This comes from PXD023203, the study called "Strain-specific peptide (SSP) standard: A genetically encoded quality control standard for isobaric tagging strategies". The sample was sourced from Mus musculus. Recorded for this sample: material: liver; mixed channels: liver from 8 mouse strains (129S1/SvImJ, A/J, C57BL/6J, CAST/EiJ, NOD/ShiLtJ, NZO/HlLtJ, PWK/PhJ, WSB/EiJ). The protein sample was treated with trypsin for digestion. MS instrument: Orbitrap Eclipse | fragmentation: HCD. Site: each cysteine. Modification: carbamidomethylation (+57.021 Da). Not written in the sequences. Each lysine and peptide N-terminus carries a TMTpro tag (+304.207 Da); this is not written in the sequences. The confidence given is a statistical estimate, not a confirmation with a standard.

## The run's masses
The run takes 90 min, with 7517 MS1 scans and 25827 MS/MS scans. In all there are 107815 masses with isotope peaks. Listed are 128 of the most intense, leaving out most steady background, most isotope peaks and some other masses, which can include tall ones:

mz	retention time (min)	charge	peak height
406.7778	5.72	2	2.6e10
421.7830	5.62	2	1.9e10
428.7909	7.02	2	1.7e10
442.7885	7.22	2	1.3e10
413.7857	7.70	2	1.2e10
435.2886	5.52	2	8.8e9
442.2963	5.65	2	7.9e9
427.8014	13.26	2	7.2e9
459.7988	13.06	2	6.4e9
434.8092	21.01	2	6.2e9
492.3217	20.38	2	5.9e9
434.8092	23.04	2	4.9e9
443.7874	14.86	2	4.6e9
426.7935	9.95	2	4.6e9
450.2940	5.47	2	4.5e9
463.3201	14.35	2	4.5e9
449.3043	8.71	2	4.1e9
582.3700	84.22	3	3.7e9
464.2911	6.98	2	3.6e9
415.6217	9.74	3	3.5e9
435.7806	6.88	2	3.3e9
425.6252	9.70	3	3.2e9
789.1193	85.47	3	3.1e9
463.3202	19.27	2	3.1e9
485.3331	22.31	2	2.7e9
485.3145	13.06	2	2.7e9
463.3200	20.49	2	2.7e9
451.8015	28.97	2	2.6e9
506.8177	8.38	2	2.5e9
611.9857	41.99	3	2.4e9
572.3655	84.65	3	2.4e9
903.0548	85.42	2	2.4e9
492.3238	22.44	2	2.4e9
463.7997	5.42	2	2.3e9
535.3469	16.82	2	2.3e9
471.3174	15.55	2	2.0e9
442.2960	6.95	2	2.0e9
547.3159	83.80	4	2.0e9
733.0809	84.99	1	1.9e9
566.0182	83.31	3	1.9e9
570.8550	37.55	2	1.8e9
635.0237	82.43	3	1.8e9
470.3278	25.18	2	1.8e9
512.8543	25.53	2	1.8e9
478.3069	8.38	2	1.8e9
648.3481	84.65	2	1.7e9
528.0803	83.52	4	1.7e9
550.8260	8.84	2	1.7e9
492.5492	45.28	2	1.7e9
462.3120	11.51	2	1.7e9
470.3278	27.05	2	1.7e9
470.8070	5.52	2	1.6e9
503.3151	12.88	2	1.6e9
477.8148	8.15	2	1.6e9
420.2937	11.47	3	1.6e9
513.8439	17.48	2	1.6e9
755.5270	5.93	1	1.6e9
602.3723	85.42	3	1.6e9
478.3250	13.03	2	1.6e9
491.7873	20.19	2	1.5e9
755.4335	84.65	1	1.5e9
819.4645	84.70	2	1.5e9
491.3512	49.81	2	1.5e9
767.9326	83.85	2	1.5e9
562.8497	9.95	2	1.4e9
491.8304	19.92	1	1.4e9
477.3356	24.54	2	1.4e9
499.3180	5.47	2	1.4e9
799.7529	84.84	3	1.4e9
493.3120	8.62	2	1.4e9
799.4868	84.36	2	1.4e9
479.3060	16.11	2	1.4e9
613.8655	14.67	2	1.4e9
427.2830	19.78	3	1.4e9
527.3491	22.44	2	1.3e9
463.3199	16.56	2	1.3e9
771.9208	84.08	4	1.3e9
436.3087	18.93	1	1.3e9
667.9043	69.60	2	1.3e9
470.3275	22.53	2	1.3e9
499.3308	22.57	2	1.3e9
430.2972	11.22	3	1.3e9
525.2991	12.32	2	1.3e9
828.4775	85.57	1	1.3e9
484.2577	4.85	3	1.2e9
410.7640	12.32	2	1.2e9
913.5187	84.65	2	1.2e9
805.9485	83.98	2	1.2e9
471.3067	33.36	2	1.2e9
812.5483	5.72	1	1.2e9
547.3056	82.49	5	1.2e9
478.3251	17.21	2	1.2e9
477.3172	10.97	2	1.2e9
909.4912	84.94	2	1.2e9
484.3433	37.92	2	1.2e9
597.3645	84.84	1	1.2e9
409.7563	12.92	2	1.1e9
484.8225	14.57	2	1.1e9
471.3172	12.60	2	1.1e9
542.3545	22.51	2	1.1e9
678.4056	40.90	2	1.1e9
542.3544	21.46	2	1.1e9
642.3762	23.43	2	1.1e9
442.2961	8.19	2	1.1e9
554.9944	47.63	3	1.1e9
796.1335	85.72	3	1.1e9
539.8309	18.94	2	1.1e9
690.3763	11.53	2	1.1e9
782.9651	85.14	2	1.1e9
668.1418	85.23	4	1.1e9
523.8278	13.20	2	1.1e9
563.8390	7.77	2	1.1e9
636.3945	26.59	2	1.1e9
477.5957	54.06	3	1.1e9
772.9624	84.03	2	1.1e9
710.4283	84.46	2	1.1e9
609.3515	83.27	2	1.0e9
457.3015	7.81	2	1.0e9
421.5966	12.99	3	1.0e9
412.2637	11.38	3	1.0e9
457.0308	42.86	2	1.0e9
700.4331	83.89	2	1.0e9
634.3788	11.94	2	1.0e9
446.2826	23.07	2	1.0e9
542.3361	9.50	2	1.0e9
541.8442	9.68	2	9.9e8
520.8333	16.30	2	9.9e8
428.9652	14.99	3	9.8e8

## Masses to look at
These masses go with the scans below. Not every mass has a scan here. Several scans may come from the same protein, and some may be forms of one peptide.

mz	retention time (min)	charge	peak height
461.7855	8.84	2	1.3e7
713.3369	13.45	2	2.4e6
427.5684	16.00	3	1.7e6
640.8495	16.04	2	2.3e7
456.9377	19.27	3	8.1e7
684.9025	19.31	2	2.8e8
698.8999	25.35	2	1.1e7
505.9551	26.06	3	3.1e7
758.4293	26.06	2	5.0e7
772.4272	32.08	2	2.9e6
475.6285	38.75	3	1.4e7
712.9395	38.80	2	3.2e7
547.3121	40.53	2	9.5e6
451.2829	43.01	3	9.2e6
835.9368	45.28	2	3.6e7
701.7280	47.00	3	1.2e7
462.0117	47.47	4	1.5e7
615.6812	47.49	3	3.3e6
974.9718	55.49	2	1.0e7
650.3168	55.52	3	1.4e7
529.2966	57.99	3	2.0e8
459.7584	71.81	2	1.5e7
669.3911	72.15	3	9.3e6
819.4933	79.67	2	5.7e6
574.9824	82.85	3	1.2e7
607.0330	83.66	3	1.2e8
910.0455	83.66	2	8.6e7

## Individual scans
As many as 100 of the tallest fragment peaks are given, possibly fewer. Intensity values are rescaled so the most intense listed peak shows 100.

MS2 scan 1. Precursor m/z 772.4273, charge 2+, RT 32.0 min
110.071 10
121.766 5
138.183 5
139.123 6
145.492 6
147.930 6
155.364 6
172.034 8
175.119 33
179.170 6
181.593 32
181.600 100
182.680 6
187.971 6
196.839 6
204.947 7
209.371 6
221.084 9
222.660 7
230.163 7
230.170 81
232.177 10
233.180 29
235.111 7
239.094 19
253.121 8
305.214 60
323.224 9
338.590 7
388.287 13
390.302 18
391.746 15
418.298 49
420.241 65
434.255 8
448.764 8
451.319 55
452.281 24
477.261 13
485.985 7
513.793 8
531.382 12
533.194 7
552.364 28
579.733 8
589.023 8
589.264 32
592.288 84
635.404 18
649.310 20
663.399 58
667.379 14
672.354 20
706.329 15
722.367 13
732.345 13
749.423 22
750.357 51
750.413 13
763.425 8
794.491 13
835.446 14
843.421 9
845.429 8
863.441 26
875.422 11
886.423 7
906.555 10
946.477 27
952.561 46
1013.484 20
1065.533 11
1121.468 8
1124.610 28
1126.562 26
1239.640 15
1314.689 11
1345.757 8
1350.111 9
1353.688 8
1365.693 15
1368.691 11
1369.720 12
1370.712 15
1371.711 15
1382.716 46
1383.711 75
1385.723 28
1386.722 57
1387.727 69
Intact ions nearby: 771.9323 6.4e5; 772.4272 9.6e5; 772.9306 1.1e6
Ions assigned: y1 451.32, y2 552.36, y4 794.49, y6 952.56, y8 1124.61, b1 420.24, b2 477.26, b3 592.29, b4 649.31, b5 750.36, b6 863.44, y3-H2O 663.40, b5-H2O 732.35, b6-H2O 845.43, a5 722.37, a6 835.45, p-H2O^2 763.43, intact tag 305.21
Best match: DGDGTIT(+27.99)TK [75%]; else DGDGTITT(+27.99)K [15%]
Positional isomers that this scan does not fully resolve.

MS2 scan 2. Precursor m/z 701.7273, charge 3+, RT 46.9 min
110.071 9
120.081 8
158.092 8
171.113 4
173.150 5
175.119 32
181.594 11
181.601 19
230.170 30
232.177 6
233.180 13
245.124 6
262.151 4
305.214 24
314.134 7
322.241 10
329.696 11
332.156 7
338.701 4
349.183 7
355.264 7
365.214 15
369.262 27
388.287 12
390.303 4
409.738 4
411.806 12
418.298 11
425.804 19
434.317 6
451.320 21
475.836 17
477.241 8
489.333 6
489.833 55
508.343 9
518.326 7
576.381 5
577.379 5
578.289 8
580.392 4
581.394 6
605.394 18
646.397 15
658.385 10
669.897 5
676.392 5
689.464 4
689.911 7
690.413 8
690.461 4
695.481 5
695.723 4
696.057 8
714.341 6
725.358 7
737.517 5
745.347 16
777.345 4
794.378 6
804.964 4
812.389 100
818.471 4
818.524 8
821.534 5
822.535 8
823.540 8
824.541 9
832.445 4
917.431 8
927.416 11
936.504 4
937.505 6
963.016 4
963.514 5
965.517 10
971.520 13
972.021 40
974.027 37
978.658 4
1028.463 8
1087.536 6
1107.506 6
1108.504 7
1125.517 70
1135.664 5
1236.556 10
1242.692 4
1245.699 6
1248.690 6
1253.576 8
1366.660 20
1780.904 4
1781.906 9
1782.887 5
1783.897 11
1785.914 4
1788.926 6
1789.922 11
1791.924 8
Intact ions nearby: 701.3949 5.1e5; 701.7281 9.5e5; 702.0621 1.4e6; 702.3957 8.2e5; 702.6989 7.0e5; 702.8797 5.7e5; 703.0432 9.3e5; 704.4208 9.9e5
Ions assigned: y1 175.12, y2 262.15, y3 349.18, y4 477.24, y5 578.29, y6 725.36, y7 812.39, y8 927.42, y9 1028.46, y10 1125.52, y11 1253.58, y12 1366.66, b1 737.52, b1^2 369.26, b2^2 425.80, b3 978.66, b3^2 489.83, b6^2 646.40, b7^2 689.91, y1-NH3 158.09, y2-NH3 245.12, y3-NH3 332.16, y7-H2O 794.38, y10-H2O 1107.51, y11-NH3 1236.56, b9-H2O^2 804.96, p-H2O^3 695.72, p-NH3^3 696.06, PTD internal 314.13, imm. F 120.08, intact tag 305.21, b7^2 13C 690.41, y10-H2O 13C 1108.50
Best match: KLQPTDSFTQSSR [99%]
Likely interfering peptide: AAAASAAEAGIATPGTEGER, 3+, precursor 702.36. Ions: b3 518.33, b5 676.39, y7 745.35, b7 818.47, y9 917.43, y11 1087.54

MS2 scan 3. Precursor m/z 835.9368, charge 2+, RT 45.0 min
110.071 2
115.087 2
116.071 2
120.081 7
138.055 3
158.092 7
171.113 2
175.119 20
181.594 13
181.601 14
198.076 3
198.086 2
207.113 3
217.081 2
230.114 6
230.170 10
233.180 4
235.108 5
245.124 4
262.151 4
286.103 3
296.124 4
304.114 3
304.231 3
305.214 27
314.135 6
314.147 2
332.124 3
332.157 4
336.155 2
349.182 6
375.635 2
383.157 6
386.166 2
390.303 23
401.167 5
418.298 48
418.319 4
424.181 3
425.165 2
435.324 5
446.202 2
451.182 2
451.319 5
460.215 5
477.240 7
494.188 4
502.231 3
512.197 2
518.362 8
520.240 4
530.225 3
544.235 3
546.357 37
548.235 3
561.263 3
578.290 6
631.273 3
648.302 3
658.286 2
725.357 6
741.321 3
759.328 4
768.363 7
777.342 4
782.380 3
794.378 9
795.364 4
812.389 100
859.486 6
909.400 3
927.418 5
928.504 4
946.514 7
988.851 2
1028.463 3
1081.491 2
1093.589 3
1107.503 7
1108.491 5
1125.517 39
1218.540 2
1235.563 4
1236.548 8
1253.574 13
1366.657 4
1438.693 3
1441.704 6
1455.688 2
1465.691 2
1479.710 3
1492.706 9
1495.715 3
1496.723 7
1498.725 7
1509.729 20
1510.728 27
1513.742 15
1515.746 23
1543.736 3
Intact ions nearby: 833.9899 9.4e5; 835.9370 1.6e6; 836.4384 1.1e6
Against scan 2, the neutral mass is about 432.30 Da lighter. Recurring here: that scan's y4, y5, y6, y7, y8, y9, y10 and y11. Shifted by that mass: that scan's b3 to 546.36 (b2 here).
Ions assigned: y1 175.12, y2 262.15, y3 349.18, y4 477.24, y5 578.29, y6 725.36, y7 812.39, y8 927.42, y9 1028.46, y10 1125.52, y11 1253.57, b1 418.30, b2 546.36, b5 859.49, b6 946.51, b7 1093.59, y1-NH3 158.09, y2-NH3 245.12, y3-NH3 332.16, y4-NH3 460.22, y5-NH3 561.26, y7-H2O 794.38, y7-NH3 795.36, y8-H2O 909.40, y10-H2O 1107.50, y10-NH3 1108.49, y11-H2O 1235.56, y11-NH3 1236.55, b6-H2O 928.50, a1 390.30, a2 518.36, SF-CO internal 207.11, TD internal 217.08, TQ internal 230.11, SF internal 235.11, TDS-H2O internal 286.10, PTD-H2O internal 296.12, TDS internal 304.11, PTD internal 314.14, SFT internal 336.16, PTDS internal 401.17, TDSF internal 451.18, PTDSF internal 548.24, imm. F 120.08, intact tag 305.21
Best match: LQPTDSFTQSSR [99%]

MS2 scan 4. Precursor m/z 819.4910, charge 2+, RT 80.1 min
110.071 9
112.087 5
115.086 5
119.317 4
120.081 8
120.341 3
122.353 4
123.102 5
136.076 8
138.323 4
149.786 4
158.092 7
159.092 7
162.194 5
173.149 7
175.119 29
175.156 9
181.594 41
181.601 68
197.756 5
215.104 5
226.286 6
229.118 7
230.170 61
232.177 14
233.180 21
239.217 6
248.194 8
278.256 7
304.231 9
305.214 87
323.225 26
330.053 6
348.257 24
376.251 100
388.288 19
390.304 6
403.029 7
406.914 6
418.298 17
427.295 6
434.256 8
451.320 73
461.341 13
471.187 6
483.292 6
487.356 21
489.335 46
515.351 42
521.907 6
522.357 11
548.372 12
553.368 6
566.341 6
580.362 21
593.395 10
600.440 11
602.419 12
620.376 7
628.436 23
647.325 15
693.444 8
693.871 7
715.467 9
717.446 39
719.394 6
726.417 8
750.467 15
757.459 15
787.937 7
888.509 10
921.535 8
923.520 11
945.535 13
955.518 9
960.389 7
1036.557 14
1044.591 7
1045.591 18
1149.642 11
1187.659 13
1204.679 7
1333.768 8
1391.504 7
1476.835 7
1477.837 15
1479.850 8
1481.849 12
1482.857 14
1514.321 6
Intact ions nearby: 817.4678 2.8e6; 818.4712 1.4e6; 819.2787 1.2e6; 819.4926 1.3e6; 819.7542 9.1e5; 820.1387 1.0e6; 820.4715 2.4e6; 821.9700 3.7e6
Ions assigned: y1 451.32, y2 580.36, y3 693.44, y4 750.47, y6 921.54, y7 1036.56, y8 1149.64, b1 376.25, b2 489.34, b3 602.42, b4 717.45, b6 888.51, b7 945.54, b9 1187.66, a1 348.26, a2 461.34, intact tag 305.21
Best match: AILDGNGLEK [99%]

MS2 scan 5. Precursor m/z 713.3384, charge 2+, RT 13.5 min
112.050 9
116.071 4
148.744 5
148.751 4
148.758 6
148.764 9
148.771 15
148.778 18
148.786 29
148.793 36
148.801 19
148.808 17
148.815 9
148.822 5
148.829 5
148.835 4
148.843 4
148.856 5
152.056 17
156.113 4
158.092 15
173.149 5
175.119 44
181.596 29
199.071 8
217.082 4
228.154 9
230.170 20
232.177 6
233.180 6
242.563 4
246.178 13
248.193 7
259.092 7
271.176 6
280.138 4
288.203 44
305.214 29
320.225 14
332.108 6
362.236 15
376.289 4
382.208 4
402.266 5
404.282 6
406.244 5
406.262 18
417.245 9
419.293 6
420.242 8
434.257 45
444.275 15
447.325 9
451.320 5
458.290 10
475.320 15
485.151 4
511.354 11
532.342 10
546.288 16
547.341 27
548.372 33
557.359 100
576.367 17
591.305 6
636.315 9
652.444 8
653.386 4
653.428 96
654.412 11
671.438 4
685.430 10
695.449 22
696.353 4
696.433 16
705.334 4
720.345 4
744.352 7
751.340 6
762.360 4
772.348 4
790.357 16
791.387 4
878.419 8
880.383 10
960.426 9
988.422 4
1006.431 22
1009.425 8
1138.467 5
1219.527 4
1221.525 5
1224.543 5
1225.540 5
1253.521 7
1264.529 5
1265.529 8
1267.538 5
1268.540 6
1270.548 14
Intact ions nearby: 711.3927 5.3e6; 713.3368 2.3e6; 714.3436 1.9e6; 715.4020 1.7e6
Ions assigned: y1 175.12, y2 288.20, y3 417.25, y4 546.29, y6 790.36, y8 1006.43, b1 420.24, b3 636.32, b4 751.34, b5 880.38, b6 1009.43, b7 1138.47, y1-NH3 158.09, y2-NH3 271.18, y6-H2O 772.35, y8-H2O 988.42, intact tag 305.21
Best match: DTDS(+27.99)EEEIR [90%]

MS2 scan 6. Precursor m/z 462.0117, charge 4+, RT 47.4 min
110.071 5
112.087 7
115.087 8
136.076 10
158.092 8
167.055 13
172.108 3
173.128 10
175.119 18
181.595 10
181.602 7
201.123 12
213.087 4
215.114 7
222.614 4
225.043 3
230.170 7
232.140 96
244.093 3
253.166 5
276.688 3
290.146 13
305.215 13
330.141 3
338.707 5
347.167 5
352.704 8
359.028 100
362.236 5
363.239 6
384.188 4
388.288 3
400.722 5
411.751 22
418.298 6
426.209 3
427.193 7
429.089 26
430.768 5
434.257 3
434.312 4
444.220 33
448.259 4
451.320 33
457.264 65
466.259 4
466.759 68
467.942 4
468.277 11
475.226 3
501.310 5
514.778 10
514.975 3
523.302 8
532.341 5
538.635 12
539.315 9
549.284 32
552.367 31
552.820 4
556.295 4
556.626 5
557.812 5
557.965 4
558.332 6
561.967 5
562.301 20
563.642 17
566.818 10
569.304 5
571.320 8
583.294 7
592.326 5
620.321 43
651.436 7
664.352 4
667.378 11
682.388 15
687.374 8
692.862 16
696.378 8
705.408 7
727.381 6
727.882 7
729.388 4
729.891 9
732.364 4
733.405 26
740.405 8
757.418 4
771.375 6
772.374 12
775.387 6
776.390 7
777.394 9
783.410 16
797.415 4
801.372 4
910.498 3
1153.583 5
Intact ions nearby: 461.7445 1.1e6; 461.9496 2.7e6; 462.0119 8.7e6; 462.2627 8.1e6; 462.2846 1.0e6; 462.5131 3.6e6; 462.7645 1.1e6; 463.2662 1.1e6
Ions assigned: y1 175.12, y2 232.14, y3 347.17, y4 444.22, y4^2 222.61, y7^2 400.72, y8^2 457.26, y9^2 514.78, y10^2 571.32, y12^2 664.35, y13^2 692.86, b4^2 352.70, b6^2 466.76, b7^2 523.30, b8^2 566.82, b10^3 467.94, b12^3 538.64, y1-NH3 158.09, y2-NH3 215.11, y3-NH3 330.14, y4-H2O 426.21, y4-NH3 427.19, y5-NH3 583.29, y6-NH3 696.38, y7-NH3 783.41, y8-H2O^2 448.26, b2-NH3 501.31, b3-NH3 558.33, b4-NH3 687.37, b8-H2O^2 557.81, GGE internal 244.09, imm. R-NH3 112.09, intact tag 305.22
Best match: RGGELDISLRPDGR [99%]

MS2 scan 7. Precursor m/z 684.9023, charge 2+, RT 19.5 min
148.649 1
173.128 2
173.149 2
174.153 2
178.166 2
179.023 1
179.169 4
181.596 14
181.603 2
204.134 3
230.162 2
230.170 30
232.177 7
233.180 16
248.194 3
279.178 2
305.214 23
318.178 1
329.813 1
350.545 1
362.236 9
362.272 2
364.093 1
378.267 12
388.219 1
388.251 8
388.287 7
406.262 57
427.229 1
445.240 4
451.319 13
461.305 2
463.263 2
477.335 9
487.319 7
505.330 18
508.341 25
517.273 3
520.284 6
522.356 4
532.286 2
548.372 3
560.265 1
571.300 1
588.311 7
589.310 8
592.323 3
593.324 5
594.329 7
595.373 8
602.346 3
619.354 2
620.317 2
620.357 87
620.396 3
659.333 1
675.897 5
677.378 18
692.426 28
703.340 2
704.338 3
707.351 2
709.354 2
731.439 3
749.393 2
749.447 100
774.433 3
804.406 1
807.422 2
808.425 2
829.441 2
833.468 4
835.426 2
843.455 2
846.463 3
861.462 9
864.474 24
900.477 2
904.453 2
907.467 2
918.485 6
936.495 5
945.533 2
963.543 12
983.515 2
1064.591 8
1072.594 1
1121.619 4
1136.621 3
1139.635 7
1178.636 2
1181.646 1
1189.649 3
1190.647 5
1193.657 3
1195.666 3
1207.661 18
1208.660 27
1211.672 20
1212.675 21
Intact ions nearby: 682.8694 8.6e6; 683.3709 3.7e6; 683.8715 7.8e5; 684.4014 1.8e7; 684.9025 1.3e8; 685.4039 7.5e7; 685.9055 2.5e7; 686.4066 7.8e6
Ions assigned: y1 451.32, y2 508.34, y3 595.37, y4 692.43, y5 749.45, y6 864.47, y7 963.54, b1 406.26, b2 505.33, b3 620.36, b4 677.38, b5 774.43, b6 861.46, b7 918.49, y5-H2O 731.44, y6-H2O 846.46, y7-H2O 945.53, b2-H2O 487.32, b3-H2O 602.35, b6-H2O 843.46, b7-H2O 900.48, a1 378.27, a2 477.34, a6 833.47, p-H2O^2 675.90, intact tag 305.21
Best match: TVDGPSGK [99%]

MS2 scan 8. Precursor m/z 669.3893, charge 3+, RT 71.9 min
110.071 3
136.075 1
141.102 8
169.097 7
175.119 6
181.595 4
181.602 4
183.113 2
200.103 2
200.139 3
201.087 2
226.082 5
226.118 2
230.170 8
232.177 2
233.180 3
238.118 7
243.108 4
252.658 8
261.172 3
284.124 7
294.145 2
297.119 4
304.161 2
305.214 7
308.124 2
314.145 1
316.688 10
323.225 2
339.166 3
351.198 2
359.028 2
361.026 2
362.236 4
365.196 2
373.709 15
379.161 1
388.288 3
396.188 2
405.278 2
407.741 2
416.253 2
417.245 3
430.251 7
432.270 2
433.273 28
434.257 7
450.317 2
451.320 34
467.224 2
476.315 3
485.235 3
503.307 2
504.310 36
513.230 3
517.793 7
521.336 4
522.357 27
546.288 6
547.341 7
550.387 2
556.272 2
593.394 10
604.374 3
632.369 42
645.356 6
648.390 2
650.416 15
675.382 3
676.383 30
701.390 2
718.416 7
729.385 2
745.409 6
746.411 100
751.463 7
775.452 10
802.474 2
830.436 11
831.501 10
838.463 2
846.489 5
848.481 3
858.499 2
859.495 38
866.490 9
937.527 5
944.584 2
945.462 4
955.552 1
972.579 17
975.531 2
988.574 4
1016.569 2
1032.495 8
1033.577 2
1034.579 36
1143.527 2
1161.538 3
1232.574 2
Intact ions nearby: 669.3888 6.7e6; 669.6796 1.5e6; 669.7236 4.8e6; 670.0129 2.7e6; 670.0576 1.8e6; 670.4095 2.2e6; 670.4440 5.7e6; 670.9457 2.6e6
Ions assigned: y1 451.32, y2 522.36, y3 593.39, y4 650.42, y5 751.46, y6 866.49, y7 937.53, y8 1034.58, y8^2 517.79, b1 362.24, b2 433.27, b3 504.31, b4 632.37, b5 746.41, b6 859.50, b7 972.58, y6-H2O 848.48, y8-H2O 1016.57, b5-NH3 729.39, b7-NH3 955.55, a2 405.28, a3 476.32, a4 604.37, a5 718.42, a6 831.50, a7 944.58, PA-CO internal 141.10, PA internal 169.10, AQ internal 200.10, QN internal 243.11, PAS(+27.99) internal 284.12, AQN internal 314.15, PAS(+27.99)TGA internal 513.23, intact tag 305.21
Best match: GAAQNIIPAS(+27.99)TGAAK [90%]

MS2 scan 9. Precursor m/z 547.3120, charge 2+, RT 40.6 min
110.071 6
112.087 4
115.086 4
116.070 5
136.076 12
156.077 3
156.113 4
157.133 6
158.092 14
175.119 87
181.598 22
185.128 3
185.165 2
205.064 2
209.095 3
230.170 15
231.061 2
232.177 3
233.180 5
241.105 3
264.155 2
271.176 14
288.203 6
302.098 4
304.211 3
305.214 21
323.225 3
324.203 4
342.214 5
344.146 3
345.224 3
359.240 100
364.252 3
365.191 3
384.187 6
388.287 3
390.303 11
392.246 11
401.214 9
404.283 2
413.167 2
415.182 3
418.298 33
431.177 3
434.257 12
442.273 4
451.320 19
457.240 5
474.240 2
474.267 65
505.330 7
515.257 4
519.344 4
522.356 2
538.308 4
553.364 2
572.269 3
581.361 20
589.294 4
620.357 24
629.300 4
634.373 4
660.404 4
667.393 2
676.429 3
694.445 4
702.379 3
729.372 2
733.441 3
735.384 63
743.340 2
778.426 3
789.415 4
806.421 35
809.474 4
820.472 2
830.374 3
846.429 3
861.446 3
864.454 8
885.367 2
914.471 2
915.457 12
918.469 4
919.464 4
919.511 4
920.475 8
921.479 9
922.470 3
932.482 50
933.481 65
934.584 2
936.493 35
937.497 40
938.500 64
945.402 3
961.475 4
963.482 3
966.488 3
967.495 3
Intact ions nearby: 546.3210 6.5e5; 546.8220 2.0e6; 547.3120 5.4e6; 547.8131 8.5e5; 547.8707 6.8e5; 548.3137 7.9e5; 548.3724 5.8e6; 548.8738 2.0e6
Ions assigned: y1 175.12, y2 288.20, y3 359.24, y4 474.27, y5 589.29, y6 702.38, b1 392.25, b2 505.33, b3 620.36, b4 735.38, b5 806.42, b6 919.51, y1-NH3 158.09, y2-NH3 271.18, y3-NH3 342.21, y4-NH3 457.24, y5-NH3 572.27, a1 364.25, a5 778.43, p-H2O^2 538.31, AL-CO internal 157.13, AL internal 185.13, DD internal 231.06, DDA internal 302.10, LDD internal 344.15, LDDA internal 415.18, imm. R-NH3 112.09, intact tag 305.21
Best match: SLDDALR [99%]

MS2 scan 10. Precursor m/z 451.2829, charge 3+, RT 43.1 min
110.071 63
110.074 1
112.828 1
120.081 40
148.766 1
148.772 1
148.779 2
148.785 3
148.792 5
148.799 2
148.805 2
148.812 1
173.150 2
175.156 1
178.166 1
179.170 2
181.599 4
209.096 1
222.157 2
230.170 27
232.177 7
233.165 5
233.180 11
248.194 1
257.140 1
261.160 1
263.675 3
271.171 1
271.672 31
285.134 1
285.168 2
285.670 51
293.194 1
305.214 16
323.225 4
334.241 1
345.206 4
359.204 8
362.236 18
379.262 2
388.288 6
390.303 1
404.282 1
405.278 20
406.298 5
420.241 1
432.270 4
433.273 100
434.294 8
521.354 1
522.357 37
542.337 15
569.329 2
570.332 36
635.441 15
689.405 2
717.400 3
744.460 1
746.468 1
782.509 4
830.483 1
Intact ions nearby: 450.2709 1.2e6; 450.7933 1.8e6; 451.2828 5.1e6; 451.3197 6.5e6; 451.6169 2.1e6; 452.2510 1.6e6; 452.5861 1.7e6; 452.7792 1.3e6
Ions assigned: y2 522.36, y3 635.44, y4 782.51, b1 362.24, b2 433.27, b3 570.33, b3^2 285.67, b4 717.40, b4^2 359.20, b5 830.48, y1-NH3 434.29, a1 334.24, a2 405.28, a3 542.34, a4 689.41, FL-CO internal 233.17, HF-CO internal 257.14, FL internal 261.16, HF internal 285.13, imm. H 110.07, imm. F 120.08, intact tag 305.21
Best match: GAHFLAK [98%]

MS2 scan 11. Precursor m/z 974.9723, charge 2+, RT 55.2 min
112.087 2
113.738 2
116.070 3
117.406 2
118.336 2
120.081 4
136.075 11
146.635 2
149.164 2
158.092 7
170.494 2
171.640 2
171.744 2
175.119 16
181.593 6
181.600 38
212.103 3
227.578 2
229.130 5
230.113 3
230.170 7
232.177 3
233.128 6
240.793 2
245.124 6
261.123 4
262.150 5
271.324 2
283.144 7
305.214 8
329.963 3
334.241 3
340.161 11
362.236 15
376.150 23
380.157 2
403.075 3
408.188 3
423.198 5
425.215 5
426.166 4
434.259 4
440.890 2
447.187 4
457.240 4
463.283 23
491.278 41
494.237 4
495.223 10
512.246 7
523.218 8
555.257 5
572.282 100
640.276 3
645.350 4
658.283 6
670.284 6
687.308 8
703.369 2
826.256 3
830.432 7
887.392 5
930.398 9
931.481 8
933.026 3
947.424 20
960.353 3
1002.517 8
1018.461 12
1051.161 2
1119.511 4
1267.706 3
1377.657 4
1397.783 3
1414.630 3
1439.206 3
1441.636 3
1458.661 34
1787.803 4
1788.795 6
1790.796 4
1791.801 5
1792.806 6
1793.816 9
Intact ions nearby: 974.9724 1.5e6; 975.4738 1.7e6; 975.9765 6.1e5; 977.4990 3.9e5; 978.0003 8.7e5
Ions assigned: y1 175.12, y2 262.15, y3 425.22, y4 572.28, y5 687.31, y7 947.42, y8 1018.46, y9 1119.51, y13 1458.66, b1 362.24, b2 491.28, b4 645.35, b6 830.43, b7 931.48, b8 1002.52, b11 1377.66, y1-NH3 158.09, y2-NH3 245.12, y3-NH3 408.19, y4-NH3 555.26, y5-NH3 670.28, y7-NH3 930.40, y13-NH3 1441.64, a1 334.24, a2 463.28, PGG internal 212.10, QT internal 230.11, PY-CO internal 233.13, PY internal 261.12, PGGQ internal 340.16, PYD internal 376.15, YDF internal 426.17, APYD internal 447.19, PGGQTA internal 512.25, PYDF internal 523.22, imm. R-NH3 112.09, imm. F 120.08, imm. Y 136.08, intact tag 305.21
Best match: GEPGGQTAPYDFYSR [99%]

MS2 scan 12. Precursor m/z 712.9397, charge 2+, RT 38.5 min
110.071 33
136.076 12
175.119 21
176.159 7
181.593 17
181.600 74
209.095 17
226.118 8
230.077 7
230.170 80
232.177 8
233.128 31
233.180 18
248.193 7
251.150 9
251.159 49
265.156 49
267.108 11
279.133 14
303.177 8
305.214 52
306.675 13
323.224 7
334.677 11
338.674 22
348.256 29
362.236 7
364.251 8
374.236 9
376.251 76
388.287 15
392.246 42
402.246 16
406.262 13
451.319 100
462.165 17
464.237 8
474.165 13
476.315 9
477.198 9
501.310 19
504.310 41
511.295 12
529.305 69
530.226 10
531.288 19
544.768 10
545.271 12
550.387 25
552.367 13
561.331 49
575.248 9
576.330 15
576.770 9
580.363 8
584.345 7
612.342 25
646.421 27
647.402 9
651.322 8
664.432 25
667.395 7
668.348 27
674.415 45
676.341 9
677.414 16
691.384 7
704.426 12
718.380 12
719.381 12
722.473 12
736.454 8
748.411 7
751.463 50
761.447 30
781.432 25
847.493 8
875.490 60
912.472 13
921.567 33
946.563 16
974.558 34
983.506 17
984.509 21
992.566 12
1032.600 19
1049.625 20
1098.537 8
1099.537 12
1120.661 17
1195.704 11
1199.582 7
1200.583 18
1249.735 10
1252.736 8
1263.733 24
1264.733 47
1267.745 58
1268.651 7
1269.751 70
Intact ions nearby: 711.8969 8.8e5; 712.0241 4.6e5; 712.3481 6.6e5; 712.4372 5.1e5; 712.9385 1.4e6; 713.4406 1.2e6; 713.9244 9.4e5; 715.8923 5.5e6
Ions assigned: y1 451.32, y2 550.39, y3 664.43, y4 751.46, y6 921.57, y7 1049.63, b1 376.25, b2 504.31, b3 561.33, b4 674.42, b5 761.45, b6 875.49, b7 974.56, y3-H2O 646.42, y3-NH3 647.40, y7-NH3 1032.60, a1 348.26, a2 476.32, a6 847.49, a7 946.56, p-NH3^2 704.43, intact tag 305.21
Best match: AQGLSNVK [99%]

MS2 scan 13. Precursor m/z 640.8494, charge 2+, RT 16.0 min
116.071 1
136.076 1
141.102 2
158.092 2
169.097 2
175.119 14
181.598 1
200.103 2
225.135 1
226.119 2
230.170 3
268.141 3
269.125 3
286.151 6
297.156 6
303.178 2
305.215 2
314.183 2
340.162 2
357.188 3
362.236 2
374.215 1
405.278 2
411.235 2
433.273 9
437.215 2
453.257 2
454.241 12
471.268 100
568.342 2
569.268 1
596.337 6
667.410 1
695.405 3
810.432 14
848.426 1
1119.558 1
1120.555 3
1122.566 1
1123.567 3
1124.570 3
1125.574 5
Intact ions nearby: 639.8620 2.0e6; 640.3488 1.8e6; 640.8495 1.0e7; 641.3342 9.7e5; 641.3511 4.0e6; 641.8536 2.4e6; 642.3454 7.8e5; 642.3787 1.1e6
Ions assigned: y1 175.12, y2 303.18, y3 374.22, y4 471.27, y7 848.43, b1 433.27, b2 596.34, b3 695.41, b4 810.43, y1-NH3 158.09, y2-NH3 286.15, y3-NH3 357.19, y4-H2O 453.26, y4-NH3 454.24, y5-NH3 569.27, a1 405.28, a2 568.34, a3 667.41, PA-CO internal 141.10, PA internal 169.10, AQ internal 200.10, PAQ internal 297.16, imm. Y 136.08, intact tag 305.22
Best match: QYVDPAQR [99%]

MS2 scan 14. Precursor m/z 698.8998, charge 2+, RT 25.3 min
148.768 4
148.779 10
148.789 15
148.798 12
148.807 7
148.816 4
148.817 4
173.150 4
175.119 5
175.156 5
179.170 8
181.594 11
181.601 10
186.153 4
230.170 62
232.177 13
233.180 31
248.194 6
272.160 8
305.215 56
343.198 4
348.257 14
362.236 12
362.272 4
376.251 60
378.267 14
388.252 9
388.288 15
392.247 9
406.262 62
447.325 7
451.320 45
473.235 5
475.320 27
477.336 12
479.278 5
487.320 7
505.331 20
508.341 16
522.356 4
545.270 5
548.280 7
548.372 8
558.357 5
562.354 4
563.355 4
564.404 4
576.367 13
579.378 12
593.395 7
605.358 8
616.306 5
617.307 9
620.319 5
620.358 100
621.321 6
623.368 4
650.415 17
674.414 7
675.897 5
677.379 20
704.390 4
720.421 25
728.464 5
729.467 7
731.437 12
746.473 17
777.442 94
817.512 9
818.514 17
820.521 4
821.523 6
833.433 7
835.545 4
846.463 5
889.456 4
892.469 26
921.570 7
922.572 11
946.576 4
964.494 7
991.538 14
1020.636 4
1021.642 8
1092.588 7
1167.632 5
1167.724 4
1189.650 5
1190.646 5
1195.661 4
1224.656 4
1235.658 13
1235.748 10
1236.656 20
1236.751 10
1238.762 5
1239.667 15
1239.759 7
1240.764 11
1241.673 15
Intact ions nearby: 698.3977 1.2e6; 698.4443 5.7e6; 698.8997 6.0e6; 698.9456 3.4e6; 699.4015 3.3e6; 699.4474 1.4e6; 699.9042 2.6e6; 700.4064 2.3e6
Compared with scan 7, the neutral mass is about 28.00 Da heavier. Shared peaks include scan 7's b1, b2, b3, b4, y1 and y2. Moved by the same mass: that scan's b6 to 889.46, y3 to 623.37, y4 to 720.42, y5 to 777.44, y6 to 892.47.
Ions assigned: y1 451.32, y2 508.34, y3 623.37, y4 720.42, y5 777.44, y6 892.47, y7 991.54, b1 406.26, b2 505.33, b3 620.36, b4 677.38, b6 889.46, y3-H2O 605.36, b2-H2O 487.32, a1 378.27, a2 477.34, intact tag 305.22
Best match: TVDGPS(+27.99)GK [90%]

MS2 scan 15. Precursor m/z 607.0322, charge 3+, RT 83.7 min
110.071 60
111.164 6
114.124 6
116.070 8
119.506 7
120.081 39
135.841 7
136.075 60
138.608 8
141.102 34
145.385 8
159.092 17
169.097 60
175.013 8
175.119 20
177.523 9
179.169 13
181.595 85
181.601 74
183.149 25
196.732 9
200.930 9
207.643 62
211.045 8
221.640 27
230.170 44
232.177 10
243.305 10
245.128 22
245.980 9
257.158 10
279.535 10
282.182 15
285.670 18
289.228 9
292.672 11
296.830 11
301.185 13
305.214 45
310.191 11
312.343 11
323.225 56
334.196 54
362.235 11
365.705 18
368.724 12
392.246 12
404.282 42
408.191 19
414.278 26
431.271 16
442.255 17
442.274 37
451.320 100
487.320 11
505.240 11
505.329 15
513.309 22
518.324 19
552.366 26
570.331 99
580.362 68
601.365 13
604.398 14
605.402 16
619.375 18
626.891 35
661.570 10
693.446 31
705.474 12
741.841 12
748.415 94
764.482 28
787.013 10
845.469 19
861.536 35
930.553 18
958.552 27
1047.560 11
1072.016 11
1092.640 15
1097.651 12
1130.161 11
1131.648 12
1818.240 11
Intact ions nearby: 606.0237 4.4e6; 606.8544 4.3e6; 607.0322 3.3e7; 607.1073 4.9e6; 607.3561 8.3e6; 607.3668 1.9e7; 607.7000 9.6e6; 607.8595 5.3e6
Ions assigned: y1 451.32, y2 580.36, y3 693.45, y4 764.48, y5 861.54, y5^2 431.27, b1 404.28, b2 518.32, b3 619.38, b4 748.42, b5 845.47, b6 958.55, a6 930.55, LPA internal 282.18, intact tag 305.21
Best match: VNTEPLPAIEK [99%]

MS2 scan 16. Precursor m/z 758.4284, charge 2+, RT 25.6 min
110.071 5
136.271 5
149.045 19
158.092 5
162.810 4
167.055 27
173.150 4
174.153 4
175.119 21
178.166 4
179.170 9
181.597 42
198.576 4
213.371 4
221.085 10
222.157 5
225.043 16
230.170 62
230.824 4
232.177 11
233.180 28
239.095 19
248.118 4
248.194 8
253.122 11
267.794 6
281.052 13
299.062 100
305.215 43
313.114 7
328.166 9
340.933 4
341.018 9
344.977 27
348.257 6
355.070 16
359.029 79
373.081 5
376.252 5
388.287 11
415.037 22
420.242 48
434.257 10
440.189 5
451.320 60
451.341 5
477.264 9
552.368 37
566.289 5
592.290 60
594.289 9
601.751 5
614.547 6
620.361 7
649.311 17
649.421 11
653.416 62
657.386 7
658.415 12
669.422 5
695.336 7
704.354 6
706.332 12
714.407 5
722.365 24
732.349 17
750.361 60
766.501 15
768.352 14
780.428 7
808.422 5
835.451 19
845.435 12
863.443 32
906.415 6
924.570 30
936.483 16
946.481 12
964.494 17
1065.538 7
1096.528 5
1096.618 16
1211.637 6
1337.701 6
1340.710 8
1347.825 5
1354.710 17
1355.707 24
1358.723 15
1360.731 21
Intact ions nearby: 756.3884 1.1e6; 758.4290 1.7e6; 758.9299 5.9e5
Ions assigned: y1 451.32, y2 552.37, y3 653.42, y4 766.50, y6 924.57, y8 1096.62, b1 420.24, b2 477.26, b3 592.29, b4 649.31, b5 750.36, b6 863.44, b7 964.49, b8 1065.54, b5-H2O 732.35, b6-H2O 845.44, b7-H2O 946.48, a5 722.37, a6 835.45, intact tag 305.22
Best match: DGDGTITTK [99%]

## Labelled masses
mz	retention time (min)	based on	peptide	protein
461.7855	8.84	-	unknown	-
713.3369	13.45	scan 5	DTDS(+27.99)EEEIR	Calm1 (or a close relative)
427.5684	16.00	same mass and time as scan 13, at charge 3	QYVDPAQR	Mettl26
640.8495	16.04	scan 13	QYVDPAQR	Mettl26
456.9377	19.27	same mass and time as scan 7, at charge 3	TVDGPSGK	Gapdh
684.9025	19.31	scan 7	TVDGPSGK	Gapdh
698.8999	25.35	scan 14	TVDGPS(+27.99)GK	Gapdh
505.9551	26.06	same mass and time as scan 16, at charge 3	DGDGTITTK	Calm1
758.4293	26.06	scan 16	DGDGTITTK	Calm1
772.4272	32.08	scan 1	DGDGTIT(+27.99)TK (site uncertain)	Calm1
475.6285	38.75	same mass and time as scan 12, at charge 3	AQGLSNVK	Mettl26
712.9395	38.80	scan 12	AQGLSNVK	Mettl26
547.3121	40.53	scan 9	SLDDALR	Dhfr (or a close relative)
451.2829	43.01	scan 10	GAHFLAK	Dhfr
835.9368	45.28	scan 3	LQPTDSFTQSSR	Pbld1
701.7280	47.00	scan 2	KLQPTDSFTQSSR	Pbld1
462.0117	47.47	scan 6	RGGELDISLRPDGR	Pbld1
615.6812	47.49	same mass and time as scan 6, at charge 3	RGGELDISLRPDGR	Pbld1
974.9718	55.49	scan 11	GEPGGQTAPYDFYSR	Pbld1
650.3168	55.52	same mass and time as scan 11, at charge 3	GEPGGQTAPYDFYSR	Pbld1
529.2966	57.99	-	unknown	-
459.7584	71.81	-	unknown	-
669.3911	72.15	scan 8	GAAQNIIPAS(+27.99)TGAAK	Gapdh
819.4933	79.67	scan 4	AILDGNGLEK	Ptgr2
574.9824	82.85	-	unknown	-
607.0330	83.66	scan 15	VNTEPLPAIEK	Pbld1 (or a close relative)
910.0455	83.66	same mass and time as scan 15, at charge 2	VNTEPLPAIEK	Pbld1 (or a close relative)

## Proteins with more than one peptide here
- Scans 1, 5 and 16: 2 peptides of Calmodulin-1 (Calm1, P0DP26). These scans cover residues 23-31 and 79-87 of its 149 residues. 1 of the peptides could also come from a close relative.
- Scans 2, 3, 6, 11 and 15: 5 peptides of Phenazine biosynthesis-like domain-containing protein 1 (Pbld1, Q9DCG6). These scans cover residues 52-64, 179-189, 202-216 and 258-271 of its 288 residues. 1 of the peptides could also come from a close relative.
- Scans 7, 8 and 14: 2 peptides of Glyceraldehyde-3-phosphate dehydrogenase (Gapdh, P16858). These scans cover residues 185-192 and 199-213 of its 333 residues.
- Scans 9 and 10: 2 peptides of Dihydrofolate reductase (Dhfr, P00375). These scans cover residues 86-99 of its 187 residues. 1 of the peptides could also come from a close relative.
- Scans 12 and 13: 2 peptides of Methyltransferase-like 26 (Mettl26, Q9DCS2). These scans cover residues 20-27 and 73-80 of its 204 residues.